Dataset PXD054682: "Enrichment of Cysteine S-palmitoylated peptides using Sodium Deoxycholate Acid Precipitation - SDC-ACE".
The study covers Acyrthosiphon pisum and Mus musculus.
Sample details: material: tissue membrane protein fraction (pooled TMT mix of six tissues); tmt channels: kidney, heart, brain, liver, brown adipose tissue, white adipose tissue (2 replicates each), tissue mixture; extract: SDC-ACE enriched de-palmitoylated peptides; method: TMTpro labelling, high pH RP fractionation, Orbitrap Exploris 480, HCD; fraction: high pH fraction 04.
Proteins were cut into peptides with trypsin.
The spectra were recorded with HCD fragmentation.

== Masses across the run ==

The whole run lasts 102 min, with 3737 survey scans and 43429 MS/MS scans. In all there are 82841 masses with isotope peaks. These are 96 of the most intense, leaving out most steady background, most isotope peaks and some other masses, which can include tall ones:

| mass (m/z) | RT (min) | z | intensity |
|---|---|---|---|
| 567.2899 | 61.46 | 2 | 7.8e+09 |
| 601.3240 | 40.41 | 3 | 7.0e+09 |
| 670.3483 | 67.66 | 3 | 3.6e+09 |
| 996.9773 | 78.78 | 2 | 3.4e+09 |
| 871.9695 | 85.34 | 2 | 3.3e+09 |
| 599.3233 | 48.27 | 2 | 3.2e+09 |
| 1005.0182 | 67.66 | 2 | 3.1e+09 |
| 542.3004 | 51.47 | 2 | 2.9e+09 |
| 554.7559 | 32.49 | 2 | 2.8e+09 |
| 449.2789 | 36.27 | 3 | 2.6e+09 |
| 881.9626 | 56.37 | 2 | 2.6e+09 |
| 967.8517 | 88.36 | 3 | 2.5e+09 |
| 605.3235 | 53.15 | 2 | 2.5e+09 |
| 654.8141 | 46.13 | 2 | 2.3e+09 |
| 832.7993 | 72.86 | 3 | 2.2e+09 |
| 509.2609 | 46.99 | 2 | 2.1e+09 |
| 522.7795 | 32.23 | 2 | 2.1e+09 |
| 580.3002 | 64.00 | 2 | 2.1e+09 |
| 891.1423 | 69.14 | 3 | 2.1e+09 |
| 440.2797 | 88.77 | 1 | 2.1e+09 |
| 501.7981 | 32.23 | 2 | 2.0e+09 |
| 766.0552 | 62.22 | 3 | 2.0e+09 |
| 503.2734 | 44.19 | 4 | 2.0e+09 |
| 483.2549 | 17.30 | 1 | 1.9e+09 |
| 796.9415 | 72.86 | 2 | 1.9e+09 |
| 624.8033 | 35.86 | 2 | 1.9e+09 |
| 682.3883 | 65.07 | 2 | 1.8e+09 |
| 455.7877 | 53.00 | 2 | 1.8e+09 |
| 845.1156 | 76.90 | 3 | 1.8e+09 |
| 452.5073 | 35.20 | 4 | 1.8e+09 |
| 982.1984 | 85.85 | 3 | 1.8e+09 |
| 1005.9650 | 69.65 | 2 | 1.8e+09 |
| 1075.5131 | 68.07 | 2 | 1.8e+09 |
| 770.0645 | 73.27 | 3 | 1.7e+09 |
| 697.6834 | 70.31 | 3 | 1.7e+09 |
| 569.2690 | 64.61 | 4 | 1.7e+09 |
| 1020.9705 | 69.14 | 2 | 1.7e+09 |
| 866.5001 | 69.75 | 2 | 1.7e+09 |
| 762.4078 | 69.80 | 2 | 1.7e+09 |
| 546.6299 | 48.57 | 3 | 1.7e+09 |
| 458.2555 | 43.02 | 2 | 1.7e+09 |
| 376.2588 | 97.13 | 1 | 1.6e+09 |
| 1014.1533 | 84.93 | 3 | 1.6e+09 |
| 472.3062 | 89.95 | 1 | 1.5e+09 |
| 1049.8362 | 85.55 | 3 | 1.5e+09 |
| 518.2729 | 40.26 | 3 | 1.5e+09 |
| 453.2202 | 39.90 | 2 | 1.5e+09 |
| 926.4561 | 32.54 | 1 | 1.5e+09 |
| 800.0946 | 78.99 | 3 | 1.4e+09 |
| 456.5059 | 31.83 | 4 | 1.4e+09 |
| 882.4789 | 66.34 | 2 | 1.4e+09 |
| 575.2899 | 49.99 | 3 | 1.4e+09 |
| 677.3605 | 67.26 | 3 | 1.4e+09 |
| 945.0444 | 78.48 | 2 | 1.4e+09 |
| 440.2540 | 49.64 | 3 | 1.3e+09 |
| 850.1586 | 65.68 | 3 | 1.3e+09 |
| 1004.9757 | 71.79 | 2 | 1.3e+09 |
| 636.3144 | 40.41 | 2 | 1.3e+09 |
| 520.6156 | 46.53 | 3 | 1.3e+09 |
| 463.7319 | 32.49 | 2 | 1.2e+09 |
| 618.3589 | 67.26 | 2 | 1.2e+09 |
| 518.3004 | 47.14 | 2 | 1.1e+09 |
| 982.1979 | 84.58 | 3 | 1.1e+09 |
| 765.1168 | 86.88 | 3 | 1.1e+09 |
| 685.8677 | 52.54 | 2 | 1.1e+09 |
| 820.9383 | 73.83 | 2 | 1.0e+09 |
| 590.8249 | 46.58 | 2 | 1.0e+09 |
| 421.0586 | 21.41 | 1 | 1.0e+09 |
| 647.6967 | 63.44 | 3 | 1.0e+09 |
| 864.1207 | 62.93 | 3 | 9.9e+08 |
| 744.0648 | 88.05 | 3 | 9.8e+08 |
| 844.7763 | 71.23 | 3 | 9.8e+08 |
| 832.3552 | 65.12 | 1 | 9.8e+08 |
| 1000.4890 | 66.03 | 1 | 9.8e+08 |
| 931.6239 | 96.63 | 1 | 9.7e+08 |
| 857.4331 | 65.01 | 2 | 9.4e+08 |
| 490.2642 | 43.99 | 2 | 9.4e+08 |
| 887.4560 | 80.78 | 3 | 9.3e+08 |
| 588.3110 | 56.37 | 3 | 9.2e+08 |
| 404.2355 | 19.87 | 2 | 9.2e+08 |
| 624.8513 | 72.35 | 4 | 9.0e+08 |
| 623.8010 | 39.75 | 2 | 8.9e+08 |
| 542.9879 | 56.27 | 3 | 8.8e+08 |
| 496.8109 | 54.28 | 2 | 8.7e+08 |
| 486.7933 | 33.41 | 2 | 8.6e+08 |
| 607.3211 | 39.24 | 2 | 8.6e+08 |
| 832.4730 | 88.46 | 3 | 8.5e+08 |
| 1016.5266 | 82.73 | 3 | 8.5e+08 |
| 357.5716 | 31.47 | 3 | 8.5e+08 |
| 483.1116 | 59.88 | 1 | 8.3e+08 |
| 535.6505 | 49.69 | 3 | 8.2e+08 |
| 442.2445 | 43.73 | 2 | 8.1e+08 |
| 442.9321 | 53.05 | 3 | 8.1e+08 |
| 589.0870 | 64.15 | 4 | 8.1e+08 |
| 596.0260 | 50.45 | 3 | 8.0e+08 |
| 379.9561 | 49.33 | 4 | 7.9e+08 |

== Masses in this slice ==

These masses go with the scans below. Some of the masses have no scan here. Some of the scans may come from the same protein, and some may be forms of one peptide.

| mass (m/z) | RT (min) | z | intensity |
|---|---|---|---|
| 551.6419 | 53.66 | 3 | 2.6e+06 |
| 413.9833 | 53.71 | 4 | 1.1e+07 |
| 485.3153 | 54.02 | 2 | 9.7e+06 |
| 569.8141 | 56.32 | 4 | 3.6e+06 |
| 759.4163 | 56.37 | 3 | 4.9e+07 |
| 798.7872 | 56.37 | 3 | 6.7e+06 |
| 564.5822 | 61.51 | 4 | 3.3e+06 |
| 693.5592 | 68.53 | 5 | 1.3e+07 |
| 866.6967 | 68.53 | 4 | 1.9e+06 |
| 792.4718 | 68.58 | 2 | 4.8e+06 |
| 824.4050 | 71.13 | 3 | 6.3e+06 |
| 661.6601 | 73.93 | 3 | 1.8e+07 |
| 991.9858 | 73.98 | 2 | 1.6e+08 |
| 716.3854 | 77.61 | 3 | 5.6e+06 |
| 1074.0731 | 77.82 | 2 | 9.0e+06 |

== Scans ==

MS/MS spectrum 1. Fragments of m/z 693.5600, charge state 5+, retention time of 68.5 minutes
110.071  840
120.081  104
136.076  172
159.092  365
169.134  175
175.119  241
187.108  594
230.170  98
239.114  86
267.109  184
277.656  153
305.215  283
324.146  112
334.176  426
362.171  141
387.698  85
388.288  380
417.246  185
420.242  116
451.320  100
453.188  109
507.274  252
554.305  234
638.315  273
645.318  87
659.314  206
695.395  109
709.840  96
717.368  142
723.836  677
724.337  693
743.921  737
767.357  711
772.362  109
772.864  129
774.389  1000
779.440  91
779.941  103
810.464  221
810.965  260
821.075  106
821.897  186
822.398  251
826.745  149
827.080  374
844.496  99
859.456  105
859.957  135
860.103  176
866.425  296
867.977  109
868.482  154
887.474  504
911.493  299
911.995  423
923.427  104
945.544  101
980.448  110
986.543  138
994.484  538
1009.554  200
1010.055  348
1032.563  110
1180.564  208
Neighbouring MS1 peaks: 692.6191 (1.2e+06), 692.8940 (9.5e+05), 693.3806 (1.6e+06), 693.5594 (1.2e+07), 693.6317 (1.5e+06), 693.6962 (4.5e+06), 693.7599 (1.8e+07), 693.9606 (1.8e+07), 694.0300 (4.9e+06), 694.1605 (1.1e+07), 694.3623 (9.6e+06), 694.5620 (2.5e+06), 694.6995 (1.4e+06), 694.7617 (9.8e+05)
Sequences that fit:
1. [+304.2071]-DSMEVQWHEPVSDGGSK[+304.2071]VIGYHLER (confident)
Fragment matches:
110.071  840 = Imm-H
120.081  104 = ?
136.076  172 = Imm-Y
159.092  365 = Imm-W
169.134  175 = ?
175.119  241 = y1
187.108  594 = internal VS
230.170  98 = ?
239.114  86 = internal HE-CO
267.109  184 = internal HE
277.656  153 = y4 2+
305.215  283 = intact tag
324.146  112 = internal WH
334.176  426 = internal IGY
362.171  141 = ?
387.698  85 = y6 2+
388.288  380 = ?
417.246  185 = y3
420.242  116 = b1
451.320  100 = ?
453.188  109 = internal WHE
507.274  252 = b2
554.305  234 = y4
638.315  273 = b3
645.318  87 = ?
659.314  206 = b8 2+
695.395  109 = ?
709.840  96 = ?
717.368  142 = y5
723.836  677 = b9 2+
724.337  693 = b9 2+ M+1
743.921  737 = ?
767.357  711 = b4
772.362  109 = b10 2+
772.864  129 = b10 2+ M+1
774.389  1000 = y6
779.440  91 = ?
779.941  103 = ?
810.464  221 = y12 2+
810.965  260 = y12 2+ M+1
821.075  106 = ?
821.897  186 = b11 2+
822.398  251 = b11 2+ M+1
826.745  149 = b17 3+
827.080  374 = b17 3+ M+1
844.496  99 = ?
859.456  105 = y13-NH3 2+
859.957  135 = y13-NH3 2+ M+1
860.103  176 = ?
866.425  296 = b5
867.977  109 = y13 2+
868.482  154 = y13 2+ M+1
887.474  504 = y7
911.493  299 = y14 2+
911.995  423 = y14 2+ M+1
923.427  104 = ?
945.544  101 = ?
980.448  110 = ?
986.543  138 = y8
994.484  538 = b6
1009.554  200 = y16 2+
1010.055  348 = y16 2+ M+1
1032.563  110 = ?
1180.564  208 = b7

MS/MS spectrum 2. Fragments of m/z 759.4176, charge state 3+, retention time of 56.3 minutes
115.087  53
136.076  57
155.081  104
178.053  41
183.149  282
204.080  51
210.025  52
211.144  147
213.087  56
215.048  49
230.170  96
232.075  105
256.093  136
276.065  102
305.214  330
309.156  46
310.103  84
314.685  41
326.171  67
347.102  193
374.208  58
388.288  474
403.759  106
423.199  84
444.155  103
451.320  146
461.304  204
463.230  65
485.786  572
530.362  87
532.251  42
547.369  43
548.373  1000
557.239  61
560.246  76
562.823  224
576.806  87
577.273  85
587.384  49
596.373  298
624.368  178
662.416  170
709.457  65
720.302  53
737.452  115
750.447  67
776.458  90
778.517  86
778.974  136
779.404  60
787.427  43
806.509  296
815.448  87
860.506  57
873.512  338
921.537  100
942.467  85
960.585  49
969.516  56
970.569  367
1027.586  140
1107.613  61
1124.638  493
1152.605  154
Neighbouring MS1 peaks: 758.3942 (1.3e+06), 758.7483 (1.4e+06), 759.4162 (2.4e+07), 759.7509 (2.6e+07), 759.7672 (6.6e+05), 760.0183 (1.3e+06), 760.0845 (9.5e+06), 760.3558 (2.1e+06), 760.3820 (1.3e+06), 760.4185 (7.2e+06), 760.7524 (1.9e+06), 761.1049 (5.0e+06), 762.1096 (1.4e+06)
Sequences that fit:
1. AC[+57.0215]DPIYK[+304.2071]PGPPNNPK[+304.2071] (confident)
Fragment matches:
115.087  53 = ?
136.076  57 = Imm-Y
155.081  104 = internal PG
178.053  41 = ?
183.149  282 = internal PI-CO
204.080  51 = a2
210.025  52 = ?
211.144  147 = internal PI
213.087  56 = internal DP
215.048  49 = ?
230.170  96 = ?
232.075  105 = b2
256.093  136 = ?
276.065  102 = internal C[+57.0215]D
305.214  330 = intact tag
309.156  46 = internal PPN
310.103  84 = ?
314.685  41 = ?
326.171  67 = internal DPI
347.102  193 = b3
374.208  58 = internal PIY
388.288  474 = ?
403.759  106 = ?
423.199  84 = internal PPNN
444.155  103 = b4
451.320  146 = y1
461.304  204 = ?
463.230  65 = internal PGPPN
485.786  572 = y6 2+
530.362  87 = y2-H2O
532.251  42 = ?
547.369  43 = ?
548.373  1000 = y2
557.239  61 = b5
560.246  76 = ?
562.823  224 = y8 2+
576.806  87 = b7 2+
577.273  85 = internal PGPPNN
587.384  49 = internal K[+304.2071]PG
596.373  298 = internal YK[+304.2071]
624.368  178 = ?
662.416  170 = y3
709.457  65 = internal IYK[+304.2071]
720.302  53 = b6
737.452  115 = ?
750.447  67 = internal YK[+304.2071]PG
776.458  90 = y4
778.517  86 = ?
778.974  136 = y9 2+
779.404  60 = ?
787.427  43 = ?
806.509  296 = internal PIYK[+304.2071]
815.448  87 = ?
860.506  57 = y10 2+
873.512  338 = y5
921.537  100 = ?
942.467  85 = ?
960.585  49 = internal PIYK[+304.2071]PG
969.516  56 = ?
970.569  367 = y6
1027.586  140 = y7
1107.613  61 = y8-NH3
1124.638  493 = y8
1152.605  154 = b7

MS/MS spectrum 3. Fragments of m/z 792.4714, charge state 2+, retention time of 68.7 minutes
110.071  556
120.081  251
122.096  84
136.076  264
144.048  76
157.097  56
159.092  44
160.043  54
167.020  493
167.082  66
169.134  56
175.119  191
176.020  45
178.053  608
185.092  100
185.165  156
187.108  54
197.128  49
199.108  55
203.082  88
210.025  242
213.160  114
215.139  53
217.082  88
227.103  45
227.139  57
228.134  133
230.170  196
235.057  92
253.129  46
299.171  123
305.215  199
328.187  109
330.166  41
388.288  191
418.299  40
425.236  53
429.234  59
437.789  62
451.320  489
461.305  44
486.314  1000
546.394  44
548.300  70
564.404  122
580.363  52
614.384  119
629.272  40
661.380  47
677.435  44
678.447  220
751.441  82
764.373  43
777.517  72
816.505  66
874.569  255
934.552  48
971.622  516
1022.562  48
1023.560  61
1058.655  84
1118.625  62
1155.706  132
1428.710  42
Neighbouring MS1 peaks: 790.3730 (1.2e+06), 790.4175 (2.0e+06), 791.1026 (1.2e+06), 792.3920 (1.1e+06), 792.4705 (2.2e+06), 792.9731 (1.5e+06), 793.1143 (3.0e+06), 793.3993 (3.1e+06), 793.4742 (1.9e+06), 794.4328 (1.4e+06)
Sequences that fit:
1. VLDTPSPPVNLK[+304.2071] (confident)
Fragment matches:
110.071  556 = ?
120.081  251 = ?
122.096  84 = ?
136.076  264 = ?
144.048  76 = ?
157.097  56 = ?
159.092  44 = ?
160.043  54 = ?
167.020  493 = ?
167.082  66 = ?
169.134  56 = ?
175.119  191 = ?
176.020  45 = ?
178.053  608 = ?
185.092  100 = ?
185.165  156 = a2
187.108  54 = ?
197.128  49 = ?
199.108  55 = ?
203.082  88 = ?
210.025  242 = ?
213.160  114 = b2
215.139  53 = ?
217.082  88 = ?
227.103  45 = ?
227.139  57 = ?
228.134  133 = ?
230.170  196 = ?
235.057  92 = ?
253.129  46 = ?
299.171  123 = ?
305.215  199 = intact tag
328.187  109 = b3
330.166  41 = internal LDT
388.288  191 = ?
418.299  40 = ?
425.236  53 = ?
429.234  59 = b4
437.789  62 = ?
451.320  489 = y1
461.305  44 = ?
486.314  1000 = y6 2+
546.394  44 = y2-H2O
548.300  70 = ?
564.404  122 = y2
580.363  52 = ?
614.384  119 = ?
629.272  40 = ?
661.380  47 = ?
677.435  44 = ?
678.447  220 = y3
751.441  82 = ?
764.373  43 = ?
777.517  72 = y4
816.505  66 = ?
874.569  255 = y5
934.552  48 = ?
971.622  516 = y6
1022.562  48 = ?
1023.560  61 = ?
1058.655  84 = y7
1118.625  62 = ?
1155.706  132 = y8
1428.710  42 = ?

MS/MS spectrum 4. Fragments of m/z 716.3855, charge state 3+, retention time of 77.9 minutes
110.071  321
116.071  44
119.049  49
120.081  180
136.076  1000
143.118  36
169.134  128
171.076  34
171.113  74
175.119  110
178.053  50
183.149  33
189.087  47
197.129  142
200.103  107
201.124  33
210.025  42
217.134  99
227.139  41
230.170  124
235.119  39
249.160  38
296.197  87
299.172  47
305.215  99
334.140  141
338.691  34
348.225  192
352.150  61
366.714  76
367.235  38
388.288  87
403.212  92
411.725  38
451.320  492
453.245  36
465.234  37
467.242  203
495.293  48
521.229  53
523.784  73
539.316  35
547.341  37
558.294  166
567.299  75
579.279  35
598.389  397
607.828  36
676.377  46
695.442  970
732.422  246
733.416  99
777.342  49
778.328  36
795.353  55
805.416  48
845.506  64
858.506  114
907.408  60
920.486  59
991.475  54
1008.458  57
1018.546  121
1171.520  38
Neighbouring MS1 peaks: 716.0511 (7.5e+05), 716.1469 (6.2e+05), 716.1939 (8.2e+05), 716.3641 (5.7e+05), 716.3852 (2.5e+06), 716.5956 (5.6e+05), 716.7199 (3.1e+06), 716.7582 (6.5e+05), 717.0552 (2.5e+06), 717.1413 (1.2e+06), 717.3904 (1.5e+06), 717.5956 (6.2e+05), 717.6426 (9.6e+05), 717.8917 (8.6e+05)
Sequences that fit:
1. STYLNSEPVVAQYPFK[+304.2071] (confident)
Fragment matches:
110.071  321 = ?
116.071  44 = ?
119.049  49 = ?
120.081  180 = Imm-F
136.076  1000 = Imm-Y
143.118  36 = internal VA-CO
169.134  128 = internal PV-CO
171.076  34 = b2-H2O
171.113  74 = internal VA
175.119  110 = ?
178.053  50 = ?
183.149  33 = ?
189.087  47 = b2
197.129  142 = internal PV
200.103  107 = internal AQ
201.124  33 = ?
210.025  42 = ?
217.134  99 = ?
227.139  41 = ?
230.170  124 = ?
235.119  39 = ?
249.160  38 = ?
296.197  87 = internal PVV
299.172  47 = internal VAQ
305.215  99 = intact tag
334.140  141 = b3-H2O
338.691  34 = ?
348.225  192 = y3 2+
352.150  61 = b3
366.714  76 = ?
367.235  38 = internal PVVA
388.288  87 = ?
403.212  92 = ?
411.725  38 = ?
451.320  492 = y1
453.245  36 = ?
465.234  37 = b4
467.242  203 = ?
495.293  48 = internal PVVAQ
521.229  53 = ?
523.784  73 = ?
539.316  35 = ?
547.341  37 = ?
558.294  166 = ?
567.299  75 = ?
579.279  35 = b5
598.389  397 = y2
607.828  36 = ?
676.377  46 = ?
695.442  970 = y3
732.422  246 = y10-H2O 2+
733.416  99 = ?
777.342  49 = b7-H2O
778.328  36 = b7-NH3
795.353  55 = b7
805.416  48 = ?
845.506  64 = ?
858.506  114 = y4
907.408  60 = ?
920.486  59 = ?
991.475  54 = b9
1008.458  57 = ?
1018.546  121 = ?
1171.520  38 = ?

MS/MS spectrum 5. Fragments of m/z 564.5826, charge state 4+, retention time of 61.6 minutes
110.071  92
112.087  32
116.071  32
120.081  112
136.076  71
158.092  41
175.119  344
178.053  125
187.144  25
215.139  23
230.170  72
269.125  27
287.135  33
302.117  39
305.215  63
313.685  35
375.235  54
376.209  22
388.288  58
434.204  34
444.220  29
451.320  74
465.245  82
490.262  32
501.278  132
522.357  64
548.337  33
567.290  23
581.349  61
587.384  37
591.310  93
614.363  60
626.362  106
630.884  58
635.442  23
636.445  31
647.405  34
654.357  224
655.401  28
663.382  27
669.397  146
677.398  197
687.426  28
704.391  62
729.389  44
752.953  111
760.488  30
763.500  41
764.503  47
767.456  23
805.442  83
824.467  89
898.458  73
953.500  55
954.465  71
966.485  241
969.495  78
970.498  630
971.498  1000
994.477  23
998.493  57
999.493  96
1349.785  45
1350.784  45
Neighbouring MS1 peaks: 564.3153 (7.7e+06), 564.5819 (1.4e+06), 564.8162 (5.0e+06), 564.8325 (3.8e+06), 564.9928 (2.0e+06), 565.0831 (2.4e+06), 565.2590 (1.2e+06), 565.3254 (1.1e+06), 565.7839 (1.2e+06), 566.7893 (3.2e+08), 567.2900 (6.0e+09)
Sequences that fit:
1. ASERPLPPGK[+304.2071]ITLTDVTR (confident)
Fragment matches:
110.071  92 = ?
112.087  32 = Imm-R-NH3
116.071  32 = ?
120.081  112 = ?
136.076  71 = ?
158.092  41 = y1-NH3
175.119  344 = y1
178.053  125 = ?
187.144  25 = ?
215.139  23 = ?
230.170  72 = ?
269.125  27 = ?
287.135  33 = ?
302.117  39 = ?
305.215  63 = intact tag
313.685  35 = ?
375.235  54 = y3
376.209  22 = b7 2+
388.288  58 = ?
434.204  34 = ?
444.220  29 = b4
451.320  74 = ?
465.245  82 = ?
490.262  32 = y4
501.278  132 = ?
522.357  64 = ?
548.337  33 = ?
567.290  23 = ?
581.349  61 = ?
587.384  37 = internal PGK[+304.2071]
591.310  93 = y5
614.363  60 = ?
626.362  106 = a6
630.884  58 = ?
635.442  23 = ?
636.445  31 = ?
647.405  34 = ?
654.357  224 = b6
655.401  28 = ?
663.382  27 = ?
669.397  146 = b10 2+
677.398  197 = ?
687.426  28 = ?
704.391  62 = y6
729.389  44 = ?
752.953  111 = y11 2+
760.488  30 = ?
763.500  41 = ?
764.503  47 = ?
767.456  23 = b12-H2O 2+
805.442  83 = y7
824.467  89 = ?
898.458  73 = ?
953.500  55 = ?
954.465  71 = ?
966.485  241 = ?
969.495  78 = ?
970.498  630 = ?
971.498  1000 = ?
994.477  23 = ?
998.493  57 = ?
999.493  96 = ?
1349.785  45 = ?
1350.784  45 = ?

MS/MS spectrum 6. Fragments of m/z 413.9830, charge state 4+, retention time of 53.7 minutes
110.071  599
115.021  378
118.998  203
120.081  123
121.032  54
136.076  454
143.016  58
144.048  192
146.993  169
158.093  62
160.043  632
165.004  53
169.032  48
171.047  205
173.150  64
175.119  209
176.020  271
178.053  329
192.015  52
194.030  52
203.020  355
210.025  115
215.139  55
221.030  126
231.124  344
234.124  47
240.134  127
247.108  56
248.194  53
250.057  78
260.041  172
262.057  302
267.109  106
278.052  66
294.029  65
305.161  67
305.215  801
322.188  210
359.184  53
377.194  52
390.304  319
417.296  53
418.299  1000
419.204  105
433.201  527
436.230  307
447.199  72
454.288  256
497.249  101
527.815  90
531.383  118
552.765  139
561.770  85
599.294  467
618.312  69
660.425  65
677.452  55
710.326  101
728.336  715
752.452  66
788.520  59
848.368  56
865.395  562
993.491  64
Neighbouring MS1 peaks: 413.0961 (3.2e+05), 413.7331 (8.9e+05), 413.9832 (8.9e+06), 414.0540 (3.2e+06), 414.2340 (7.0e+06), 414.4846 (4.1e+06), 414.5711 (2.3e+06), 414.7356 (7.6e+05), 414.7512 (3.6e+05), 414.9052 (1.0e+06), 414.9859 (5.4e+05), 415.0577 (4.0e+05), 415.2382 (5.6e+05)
Sequences that fit:
1. LLEK[+304.2071]HEYNFR (confident)
Fragment matches:
110.071  599 = Imm-H
115.021  378 = ?
118.998  203 = ?
120.081  123 = Imm-F
121.032  54 = ?
136.076  454 = Imm-Y
143.016  58 = ?
144.048  192 = ?
146.993  169 = ?
158.093  62 = y1-NH3
160.043  632 = ?
165.004  53 = ?
169.032  48 = ?
171.047  205 = ?
173.150  64 = ?
175.119  209 = y1
176.020  271 = ?
178.053  329 = ?
192.015  52 = ?
194.030  52 = ?
203.020  355 = ?
210.025  115 = ?
215.139  55 = ?
221.030  126 = ?
231.124  344 = ?
234.124  47 = ?
240.134  127 = ?
247.108  56 = ?
248.194  53 = ?
250.057  78 = ?
260.041  172 = ?
262.057  302 = ?
267.109  106 = ?
278.052  66 = ?
294.029  65 = ?
305.161  67 = y2-NH3
305.215  801 = intact tag
322.188  210 = y2
359.184  53 = ?
377.194  52 = ?
390.304  319 = ?
417.296  53 = ?
418.299  1000 = ?
419.204  105 = y3-NH3
433.201  527 = y6 2+
436.230  307 = y3
447.199  72 = ?
454.288  256 = b5-H2O 2+
497.249  101 = ?
527.815  90 = b6 2+
531.383  118 = ?
552.765  139 = ?
561.770  85 = ?
599.294  467 = y4
618.312  69 = ?
660.425  65 = ?
677.452  55 = ?
710.326  101 = y5-H2O
728.336  715 = y5
752.452  66 = ?
788.520  59 = b4
848.368  56 = y6-NH3
865.395  562 = y6
993.491  64 = ?

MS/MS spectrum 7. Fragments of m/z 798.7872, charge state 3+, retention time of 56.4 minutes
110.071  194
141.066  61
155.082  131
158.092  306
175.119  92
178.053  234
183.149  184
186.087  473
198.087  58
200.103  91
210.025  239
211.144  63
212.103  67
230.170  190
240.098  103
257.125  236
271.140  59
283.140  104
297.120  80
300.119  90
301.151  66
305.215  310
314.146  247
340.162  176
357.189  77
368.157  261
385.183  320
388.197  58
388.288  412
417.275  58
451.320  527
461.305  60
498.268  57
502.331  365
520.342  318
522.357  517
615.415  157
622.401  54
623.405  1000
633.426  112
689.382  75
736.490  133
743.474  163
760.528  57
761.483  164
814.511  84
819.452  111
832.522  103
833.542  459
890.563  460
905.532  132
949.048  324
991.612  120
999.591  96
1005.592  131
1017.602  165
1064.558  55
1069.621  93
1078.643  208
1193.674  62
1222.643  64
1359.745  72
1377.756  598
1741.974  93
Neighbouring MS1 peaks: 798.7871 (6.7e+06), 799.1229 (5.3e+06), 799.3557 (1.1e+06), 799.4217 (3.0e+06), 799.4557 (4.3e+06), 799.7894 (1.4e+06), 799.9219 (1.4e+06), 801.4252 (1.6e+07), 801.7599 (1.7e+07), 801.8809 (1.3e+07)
Sequences that fit:
1. NAAGAISK[+304.2071]PSDSTGPITAK[+304.2071] (confident)
Fragment matches:
110.071  194 = ?
141.066  61 = ?
155.082  131 = internal GP
158.092  306 = a2
175.119  92 = ?
178.053  234 = ?
183.149  184 = internal PI-CO
186.087  473 = b2
198.087  58 = ?
200.103  91 = internal AAG
210.025  239 = ?
211.144  63 = internal PI
212.103  67 = ?
230.170  190 = ?
240.098  103 = b3-NH3
257.125  236 = b3
271.140  59 = internal AAGA
283.140  104 = ?
297.120  80 = b4-NH3
300.119  90 = internal PSD
301.151  66 = ?
305.215  310 = intact tag
314.146  247 = b4
340.162  176 = ?
357.189  77 = a5
368.157  261 = b5-NH3
385.183  320 = b5
388.197  58 = ?
388.288  412 = ?
417.275  58 = y5 2+
451.320  527 = y1
461.305  60 = ?
498.268  57 = b6
502.331  365 = internal SK[+304.2071]-H2O
520.342  318 = internal SK[+304.2071]
522.357  517 = y2
615.415  157 = internal ISK[+304.2071]-H2O
622.401  54 = ?
623.405  1000 = y3
633.426  112 = internal ISK[+304.2071]
689.382  75 = y11 2+
736.490  133 = y4
743.474  163 = ?
760.528  57 = ?
761.483  164 = ?
814.511  84 = ?
819.452  111 = ?
832.522  103 = ?
833.542  459 = y5
890.563  460 = y6
905.532  132 = y12 2+
949.048  324 = y13 2+
991.612  120 = y7
999.591  96 = b8-H2O
1005.592  131 = y14 2+
1017.602  165 = b8
1064.558  55 = ?
1069.621  93 = y16 2+
1078.643  208 = y8
1193.674  62 = y9
1222.643  64 = ?
1359.745  72 = y11-H2O
1377.756  598 = y11
1741.974  93 = ?

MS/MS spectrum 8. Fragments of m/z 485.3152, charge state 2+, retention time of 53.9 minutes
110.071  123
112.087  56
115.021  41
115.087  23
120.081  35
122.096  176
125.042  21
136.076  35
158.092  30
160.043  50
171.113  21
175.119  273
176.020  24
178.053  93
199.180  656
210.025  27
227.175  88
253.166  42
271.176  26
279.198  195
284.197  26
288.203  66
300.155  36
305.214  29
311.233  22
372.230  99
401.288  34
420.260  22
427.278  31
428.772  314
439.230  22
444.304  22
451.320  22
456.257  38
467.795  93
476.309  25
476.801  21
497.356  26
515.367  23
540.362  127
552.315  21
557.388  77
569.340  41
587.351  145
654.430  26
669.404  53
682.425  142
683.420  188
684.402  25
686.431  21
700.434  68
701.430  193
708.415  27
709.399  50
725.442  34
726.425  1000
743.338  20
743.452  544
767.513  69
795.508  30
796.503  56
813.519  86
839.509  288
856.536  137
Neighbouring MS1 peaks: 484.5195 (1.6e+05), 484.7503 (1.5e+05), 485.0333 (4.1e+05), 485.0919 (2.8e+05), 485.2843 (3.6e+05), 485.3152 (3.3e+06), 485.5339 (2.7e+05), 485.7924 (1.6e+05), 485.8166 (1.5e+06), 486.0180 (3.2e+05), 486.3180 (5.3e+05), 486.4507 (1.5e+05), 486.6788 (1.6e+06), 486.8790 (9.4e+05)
Sequences that fit:
1. LIGELRLR (confident)
Fragment matches:
110.071  123 = ?
112.087  56 = Imm-R-NH3
115.021  41 = ?
115.087  23 = ?
120.081  35 = ?
122.096  176 = ?
125.042  21 = ?
136.076  35 = ?
158.092  30 = y1-NH3
160.043  50 = ?
171.113  21 = internal IG
175.119  273 = y1
176.020  24 = ?
178.053  93 = ?
199.180  656 = a2
210.025  27 = ?
227.175  88 = b2
253.166  42 = ?
271.176  26 = y2-NH3
279.198  195 = y4 2+
284.197  26 = b3
288.203  66 = y2
300.155  36 = internal IGE
305.214  29 = ?
311.233  22 = ?
372.230  99 = y6 2+
401.288  34 = ?
420.260  22 = y7-NH3 2+
427.278  31 = y3-NH3
428.772  314 = y7 2+
439.230  22 = ?
444.304  22 = y3
451.320  22 = ?
456.257  38 = internal GELR
467.795  93 = ?
476.309  25 = precursor-H2O 2+
476.801  21 = precursor-NH3 2+
497.356  26 = ?
515.367  23 = ?
540.362  127 = y4-NH3
552.315  21 = ?
557.388  77 = y4
569.340  41 = ?
587.351  145 = ?
654.430  26 = a6
669.404  53 = y5-NH3
682.425  142 = b6
683.420  188 = ?
684.402  25 = ?
686.431  21 = y5
700.434  68 = ?
701.430  193 = ?
708.415  27 = ?
709.399  50 = ?
725.442  34 = y6-H2O
726.425  1000 = y6-NH3
743.338  20 = ?
743.452  544 = y6
767.513  69 = a7
795.508  30 = b7
796.503  56 = ?
813.519  86 = ?
839.509  288 = y7-NH3
856.536  137 = y7

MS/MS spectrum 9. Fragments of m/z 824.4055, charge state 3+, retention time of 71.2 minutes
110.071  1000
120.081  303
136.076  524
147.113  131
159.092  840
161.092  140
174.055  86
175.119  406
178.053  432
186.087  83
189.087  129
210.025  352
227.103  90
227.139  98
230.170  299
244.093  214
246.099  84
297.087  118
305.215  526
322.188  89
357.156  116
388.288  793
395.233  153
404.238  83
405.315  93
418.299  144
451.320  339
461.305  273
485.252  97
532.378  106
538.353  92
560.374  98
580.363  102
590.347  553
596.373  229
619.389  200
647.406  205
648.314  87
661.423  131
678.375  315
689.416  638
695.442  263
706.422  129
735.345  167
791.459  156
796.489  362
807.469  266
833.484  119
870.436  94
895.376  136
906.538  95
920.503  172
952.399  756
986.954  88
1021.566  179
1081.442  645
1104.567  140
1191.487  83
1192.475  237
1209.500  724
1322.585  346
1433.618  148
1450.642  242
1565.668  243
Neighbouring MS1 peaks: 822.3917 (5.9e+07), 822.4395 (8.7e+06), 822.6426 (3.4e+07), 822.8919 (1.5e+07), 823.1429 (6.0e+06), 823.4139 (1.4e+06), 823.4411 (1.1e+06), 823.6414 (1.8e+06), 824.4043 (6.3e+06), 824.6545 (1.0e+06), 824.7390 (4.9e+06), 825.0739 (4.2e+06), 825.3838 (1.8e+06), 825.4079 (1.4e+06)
Sequences that fit:
1. TSWK[+304.2071]VDQLQEGC[+57.0215]SYYFR (confident)
Fragment matches:
110.071  1000 = ?
120.081  303 = Imm-F
136.076  524 = Imm-Y
147.113  131 = ?
159.092  840 = Imm-W
161.092  140 = a2
174.055  86 = ?
175.119  406 = y1
178.053  432 = ?
186.087  83 = ?
189.087  129 = b2
210.025  352 = ?
227.103  90 = ?
227.139  98 = ?
230.170  299 = ?
244.093  214 = internal DQ
246.099  84 = ?
297.087  118 = ?
305.215  526 = intact tag
322.188  89 = y2
357.156  116 = b3-H2O
388.288  793 = ?
395.233  153 = b4-H2O 2+
404.238  83 = b4 2+
405.315  93 = ?
418.299  144 = ?
451.320  339 = ?
461.305  273 = ?
485.252  97 = y3
532.378  106 = internal K[+304.2071]V
538.353  92 = ?
560.374  98 = ?
580.363  102 = ?
590.347  553 = ?
596.373  229 = ?
619.389  200 = internal WK[+304.2071]
647.406  205 = internal K[+304.2071]VD
648.314  87 = y4
661.423  131 = ?
678.375  315 = ?
689.416  638 = ?
695.442  263 = ?
706.422  129 = internal SWK[+304.2071]
735.345  167 = y5
791.459  156 = ?
796.489  362 = ?
807.469  266 = b4
833.484  119 = internal WK[+304.2071]VD
870.436  94 = ?
895.376  136 = y6
906.538  95 = b5
920.503  172 = ?
952.399  756 = y7
986.954  88 = ?
1021.566  179 = b6
1081.442  645 = y8
1104.567  140 = ?
1191.487  83 = y9-H2O
1192.475  237 = y9-NH3
1209.500  724 = y9
1322.585  346 = y10
1433.618  148 = y11-NH3
1450.642  242 = y11
1565.668  243 = y12

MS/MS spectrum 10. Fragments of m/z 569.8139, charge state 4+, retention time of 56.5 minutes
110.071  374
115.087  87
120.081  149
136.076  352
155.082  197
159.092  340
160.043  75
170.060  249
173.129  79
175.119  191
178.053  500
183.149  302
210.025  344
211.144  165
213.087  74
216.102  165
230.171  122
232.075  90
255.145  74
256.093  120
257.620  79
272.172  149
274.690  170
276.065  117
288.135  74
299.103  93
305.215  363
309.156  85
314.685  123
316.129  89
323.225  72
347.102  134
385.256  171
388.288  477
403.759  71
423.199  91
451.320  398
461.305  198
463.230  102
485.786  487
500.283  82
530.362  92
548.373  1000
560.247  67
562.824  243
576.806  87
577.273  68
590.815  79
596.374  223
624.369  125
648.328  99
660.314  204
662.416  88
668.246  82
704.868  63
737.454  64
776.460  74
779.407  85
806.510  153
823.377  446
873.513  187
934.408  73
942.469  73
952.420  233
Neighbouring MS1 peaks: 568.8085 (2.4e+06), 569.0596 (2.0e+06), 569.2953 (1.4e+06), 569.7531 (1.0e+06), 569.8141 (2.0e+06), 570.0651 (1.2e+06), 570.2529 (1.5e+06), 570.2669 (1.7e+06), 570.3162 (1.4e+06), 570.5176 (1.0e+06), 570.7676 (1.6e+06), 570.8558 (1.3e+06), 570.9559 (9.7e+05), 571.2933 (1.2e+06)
Same neutral mass as scan 2, in a different charge state and at about the same time. Recurring here: scan 2's b7 2+, y1, y2, y3, y4, y5, y6 2+ and y8 2+.
Sequences that fit:
1. AC[+57.0215]DPIYK[+304.2071]PGPPNNPK[+304.2071] (confident)
Fragment matches:
110.071  374 = ?
115.087  87 = ?
120.081  149 = ?
136.076  352 = Imm-Y
155.082  197 = ?
159.092  340 = ?
160.043  75 = ?
170.060  249 = ?
173.129  79 = ?
175.119  191 = ?
178.053  500 = ?
183.149  302 = ?
210.025  344 = ?
211.144  165 = ?
213.087  74 = ?
216.102  165 = ?
230.171  122 = ?
232.075  90 = b2
255.145  74 = ?
256.093  120 = ?
257.620  79 = ?
272.172  149 = ?
274.690  170 = y2 2+
276.065  117 = ?
288.135  74 = ?
299.103  93 = ?
305.215  363 = intact tag
309.156  85 = internal PPN
314.685  123 = ?
316.129  89 = ?
323.225  72 = ?
347.102  134 = b3
385.256  171 = ?
388.288  477 = ?
403.759  71 = ?
423.199  91 = internal PPNN
451.320  398 = y1
461.305  198 = ?
463.230  102 = internal PGPPN
485.786  487 = y6 2+
500.283  82 = ?
530.362  92 = y2-H2O
548.373  1000 = y2
560.247  67 = ?
562.824  243 = y8 2+
576.806  87 = b7 2+
577.273  68 = internal PGPPNN
590.815  79 = ?
596.374  223 = ?
624.369  125 = ?
648.328  99 = ?
660.314  204 = ?
662.416  88 = y3
668.246  82 = ?
704.868  63 = ?
737.454  64 = ?
776.460  74 = y4
779.407  85 = ?
806.510  153 = internal PIYK[+304.2071]
823.377  446 = ?
873.513  187 = y5
934.408  73 = ?
942.469  73 = ?
952.420  233 = ?

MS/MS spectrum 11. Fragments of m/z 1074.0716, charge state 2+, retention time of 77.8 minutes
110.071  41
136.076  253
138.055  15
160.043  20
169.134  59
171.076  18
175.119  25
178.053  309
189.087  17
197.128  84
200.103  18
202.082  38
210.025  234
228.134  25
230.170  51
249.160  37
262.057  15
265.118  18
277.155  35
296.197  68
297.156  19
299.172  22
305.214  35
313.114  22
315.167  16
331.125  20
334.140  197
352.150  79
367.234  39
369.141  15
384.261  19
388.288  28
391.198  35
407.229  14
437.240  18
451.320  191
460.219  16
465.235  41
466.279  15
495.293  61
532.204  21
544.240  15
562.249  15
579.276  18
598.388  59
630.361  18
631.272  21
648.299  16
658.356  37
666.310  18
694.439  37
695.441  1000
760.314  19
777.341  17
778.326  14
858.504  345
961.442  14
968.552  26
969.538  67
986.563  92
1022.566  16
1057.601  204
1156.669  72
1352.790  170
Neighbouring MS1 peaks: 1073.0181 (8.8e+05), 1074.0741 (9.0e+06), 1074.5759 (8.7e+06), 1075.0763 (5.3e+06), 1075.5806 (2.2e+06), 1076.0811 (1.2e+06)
The same neutral mass as scan 4, in a different charge state and at about the same time. Shared peaks include that scan's b2, b3, b4, b5, y1, y2, y3 and y4.
Sequences that fit:
1. STYLNSEPVVAQYPFK[+304.2071] (confident)
Fragment matches:
110.071  41 = ?
136.076  253 = Imm-Y
138.055  15 = ?
160.043  20 = ?
169.134  59 = internal PV-CO
171.076  18 = b2-H2O
175.119  25 = ?
178.053  309 = ?
189.087  17 = b2
197.128  84 = internal PV
200.103  18 = internal AQ
202.082  38 = internal NS
210.025  234 = ?
228.134  25 = internal LN
230.170  51 = ?
249.160  37 = internal YL-CO
262.057  15 = ?
265.118  18 = internal TY
277.155  35 = internal YL
296.197  68 = internal PVV
297.156  19 = internal LNS-H2O
299.172  22 = internal VAQ
305.214  35 = intact tag
313.114  22 = internal NSE-H2O
315.167  16 = internal LNS
331.125  20 = internal NSE
334.140  197 = b3-H2O
352.150  79 = b3
367.234  39 = internal PVVA
369.141  15 = ?
384.261  19 = ?
388.288  28 = ?
391.198  35 = internal YLN
407.229  14 = ?
437.240  18 = a4
451.320  191 = y1
460.219  16 = internal AQYP
465.235  41 = b4
466.279  15 = ?
495.293  61 = internal PVVAQ
532.204  21 = ?
544.240  15 = ?
562.249  15 = b5-NH3
579.276  18 = b5
598.388  59 = y2
630.361  18 = ?
631.272  21 = ?
648.299  16 = b6-H2O
658.356  37 = internal PVVAQY
666.310  18 = b6
694.439  37 = ?
695.441  1000 = y3
760.314  19 = ?
777.341  17 = b7-H2O
778.326  14 = b7-NH3
858.504  345 = y4
961.442  14 = ?
968.552  26 = ?
969.538  67 = y5-NH3
986.563  92 = y5
1022.566  16 = ?
1057.601  204 = y6
1156.669  72 = y7
1352.790  170 = y9

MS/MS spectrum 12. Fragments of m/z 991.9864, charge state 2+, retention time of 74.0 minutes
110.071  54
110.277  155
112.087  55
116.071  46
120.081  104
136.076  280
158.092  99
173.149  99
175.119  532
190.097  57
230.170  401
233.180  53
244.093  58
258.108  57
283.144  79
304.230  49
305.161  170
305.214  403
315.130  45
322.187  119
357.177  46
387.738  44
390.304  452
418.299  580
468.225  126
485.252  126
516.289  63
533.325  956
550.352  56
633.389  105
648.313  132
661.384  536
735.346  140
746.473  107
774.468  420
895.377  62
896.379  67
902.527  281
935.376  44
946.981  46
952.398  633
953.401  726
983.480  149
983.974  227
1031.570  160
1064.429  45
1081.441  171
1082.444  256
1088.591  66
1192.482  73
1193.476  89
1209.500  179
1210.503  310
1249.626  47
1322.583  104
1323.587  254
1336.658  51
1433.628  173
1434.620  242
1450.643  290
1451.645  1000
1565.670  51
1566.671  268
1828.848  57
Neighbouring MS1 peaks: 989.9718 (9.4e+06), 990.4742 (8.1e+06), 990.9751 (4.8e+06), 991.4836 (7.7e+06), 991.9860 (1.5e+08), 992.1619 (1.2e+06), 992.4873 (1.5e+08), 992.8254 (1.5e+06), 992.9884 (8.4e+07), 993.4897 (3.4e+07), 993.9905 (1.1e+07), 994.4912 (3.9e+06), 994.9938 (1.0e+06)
Sequences that fit:
1. [+304.2071]-IDQLQEGC[+57.0215]SYYFR (confident)
Fragment matches:
110.071  54 = ?
110.277  155 = ?
112.087  55 = Imm-R-NH3
116.071  46 = ?
120.081  104 = Imm-F
136.076  280 = Imm-Y
158.092  99 = y1-NH3
173.149  99 = ?
175.119  532 = y1
190.097  57 = ?
230.170  401 = ?
233.180  53 = ?
244.093  58 = internal DQ
258.108  57 = internal QE
283.144  79 = ?
304.230  49 = ?
305.161  170 = y2-NH3
305.214  403 = intact tag
315.130  45 = internal QEG
322.187  119 = y2
357.177  46 = internal DQL
387.738  44 = ?
390.304  452 = a1
418.299  580 = b1
468.225  126 = y3-NH3
485.252  126 = y3
516.289  63 = ?
533.325  956 = b2
550.352  56 = ?
633.389  105 = a3
648.313  132 = y4
661.384  536 = b3
735.346  140 = y5
746.473  107 = a4
774.468  420 = b4
895.377  62 = y6
896.379  67 = y6 M+1
902.527  281 = b5
935.376  44 = y7-NH3
946.981  46 = ?
952.398  633 = y7
953.401  726 = y7 M+1
983.480  149 = ?
983.974  227 = ?
1031.570  160 = b6
1064.429  45 = ?
1081.441  171 = y8
1082.444  256 = ?
1088.591  66 = b7
1192.482  73 = y9-NH3
1193.476  89 = y9-NH3 M+1
1209.500  179 = y9
1210.503  310 = ?
1249.626  47 = ?
1322.583  104 = y10
1323.587  254 = ?
1336.658  51 = ?
1433.628  173 = y11-NH3
1434.620  242 = y11-NH3 M+1
1450.643  290 = y11
1451.645  1000 = ?
1565.670  51 = y12
1566.671  268 = ?
1828.848  57 = ?

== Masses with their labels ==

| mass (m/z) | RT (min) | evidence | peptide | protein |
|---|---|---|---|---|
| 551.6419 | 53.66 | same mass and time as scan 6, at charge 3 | LLEK[+304.2071]HEYNFR | Ttn |
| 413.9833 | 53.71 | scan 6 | LLEK[+304.2071]HEYNFR | Ttn |
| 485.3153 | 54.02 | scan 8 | LIGELRLR | Ttn |
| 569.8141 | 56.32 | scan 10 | AC[+57.0215]DPIYK[+304.2071]PGPPNNPK[+304.2071] | Ttn |
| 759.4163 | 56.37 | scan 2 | AC[+57.0215]DPIYK[+304.2071]PGPPNNPK[+304.2071] | Ttn |
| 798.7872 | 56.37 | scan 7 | NAAGAISK[+304.2071]PSDSTGPITAK[+304.2071] | Ttn |
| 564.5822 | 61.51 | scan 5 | ASERPLPPGK[+304.2071]ITLTDVTR | Ttn |
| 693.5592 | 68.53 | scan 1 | [+304.2071]-DSMEVQWHEPVSDGGSK[+304.2071]VIGYHLER | Ttn |
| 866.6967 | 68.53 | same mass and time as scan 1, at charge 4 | [+304.2071]-DSMEVQWHEPVSDGGSK[+304.2071]VIGYHLER | Ttn |
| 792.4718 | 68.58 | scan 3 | VLDTPSPPVNLK[+304.2071] | Ttn |
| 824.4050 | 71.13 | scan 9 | TSWK[+304.2071]VDQLQEGC[+57.0215]SYYFR | Ttn |
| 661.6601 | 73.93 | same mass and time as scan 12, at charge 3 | [+304.2071]-IDQLQEGC[+57.0215]SYYFR | Ttn |
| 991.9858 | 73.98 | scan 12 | [+304.2071]-IDQLQEGC[+57.0215]SYYFR | Ttn |
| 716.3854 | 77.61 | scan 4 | STYLNSEPVVAQYPFK[+304.2071] | Ttn |
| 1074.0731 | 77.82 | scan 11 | STYLNSEPVVAQYPFK[+304.2071] | Ttn |

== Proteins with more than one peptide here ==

- Scans 1, 2, 3, 4, 5, 6, 7, 8, 9, 10, 11 and 12: 10 peptides of Titin (Ttn, A2ASS6). These scans cover residues 23797-23813, 23834-23851, 24113-24128, 24144-24168, 24579-24586, 24620-24634, 24692-24701, 24819-24830, 24883-24895 and 25388-25406 of its 35213 residues.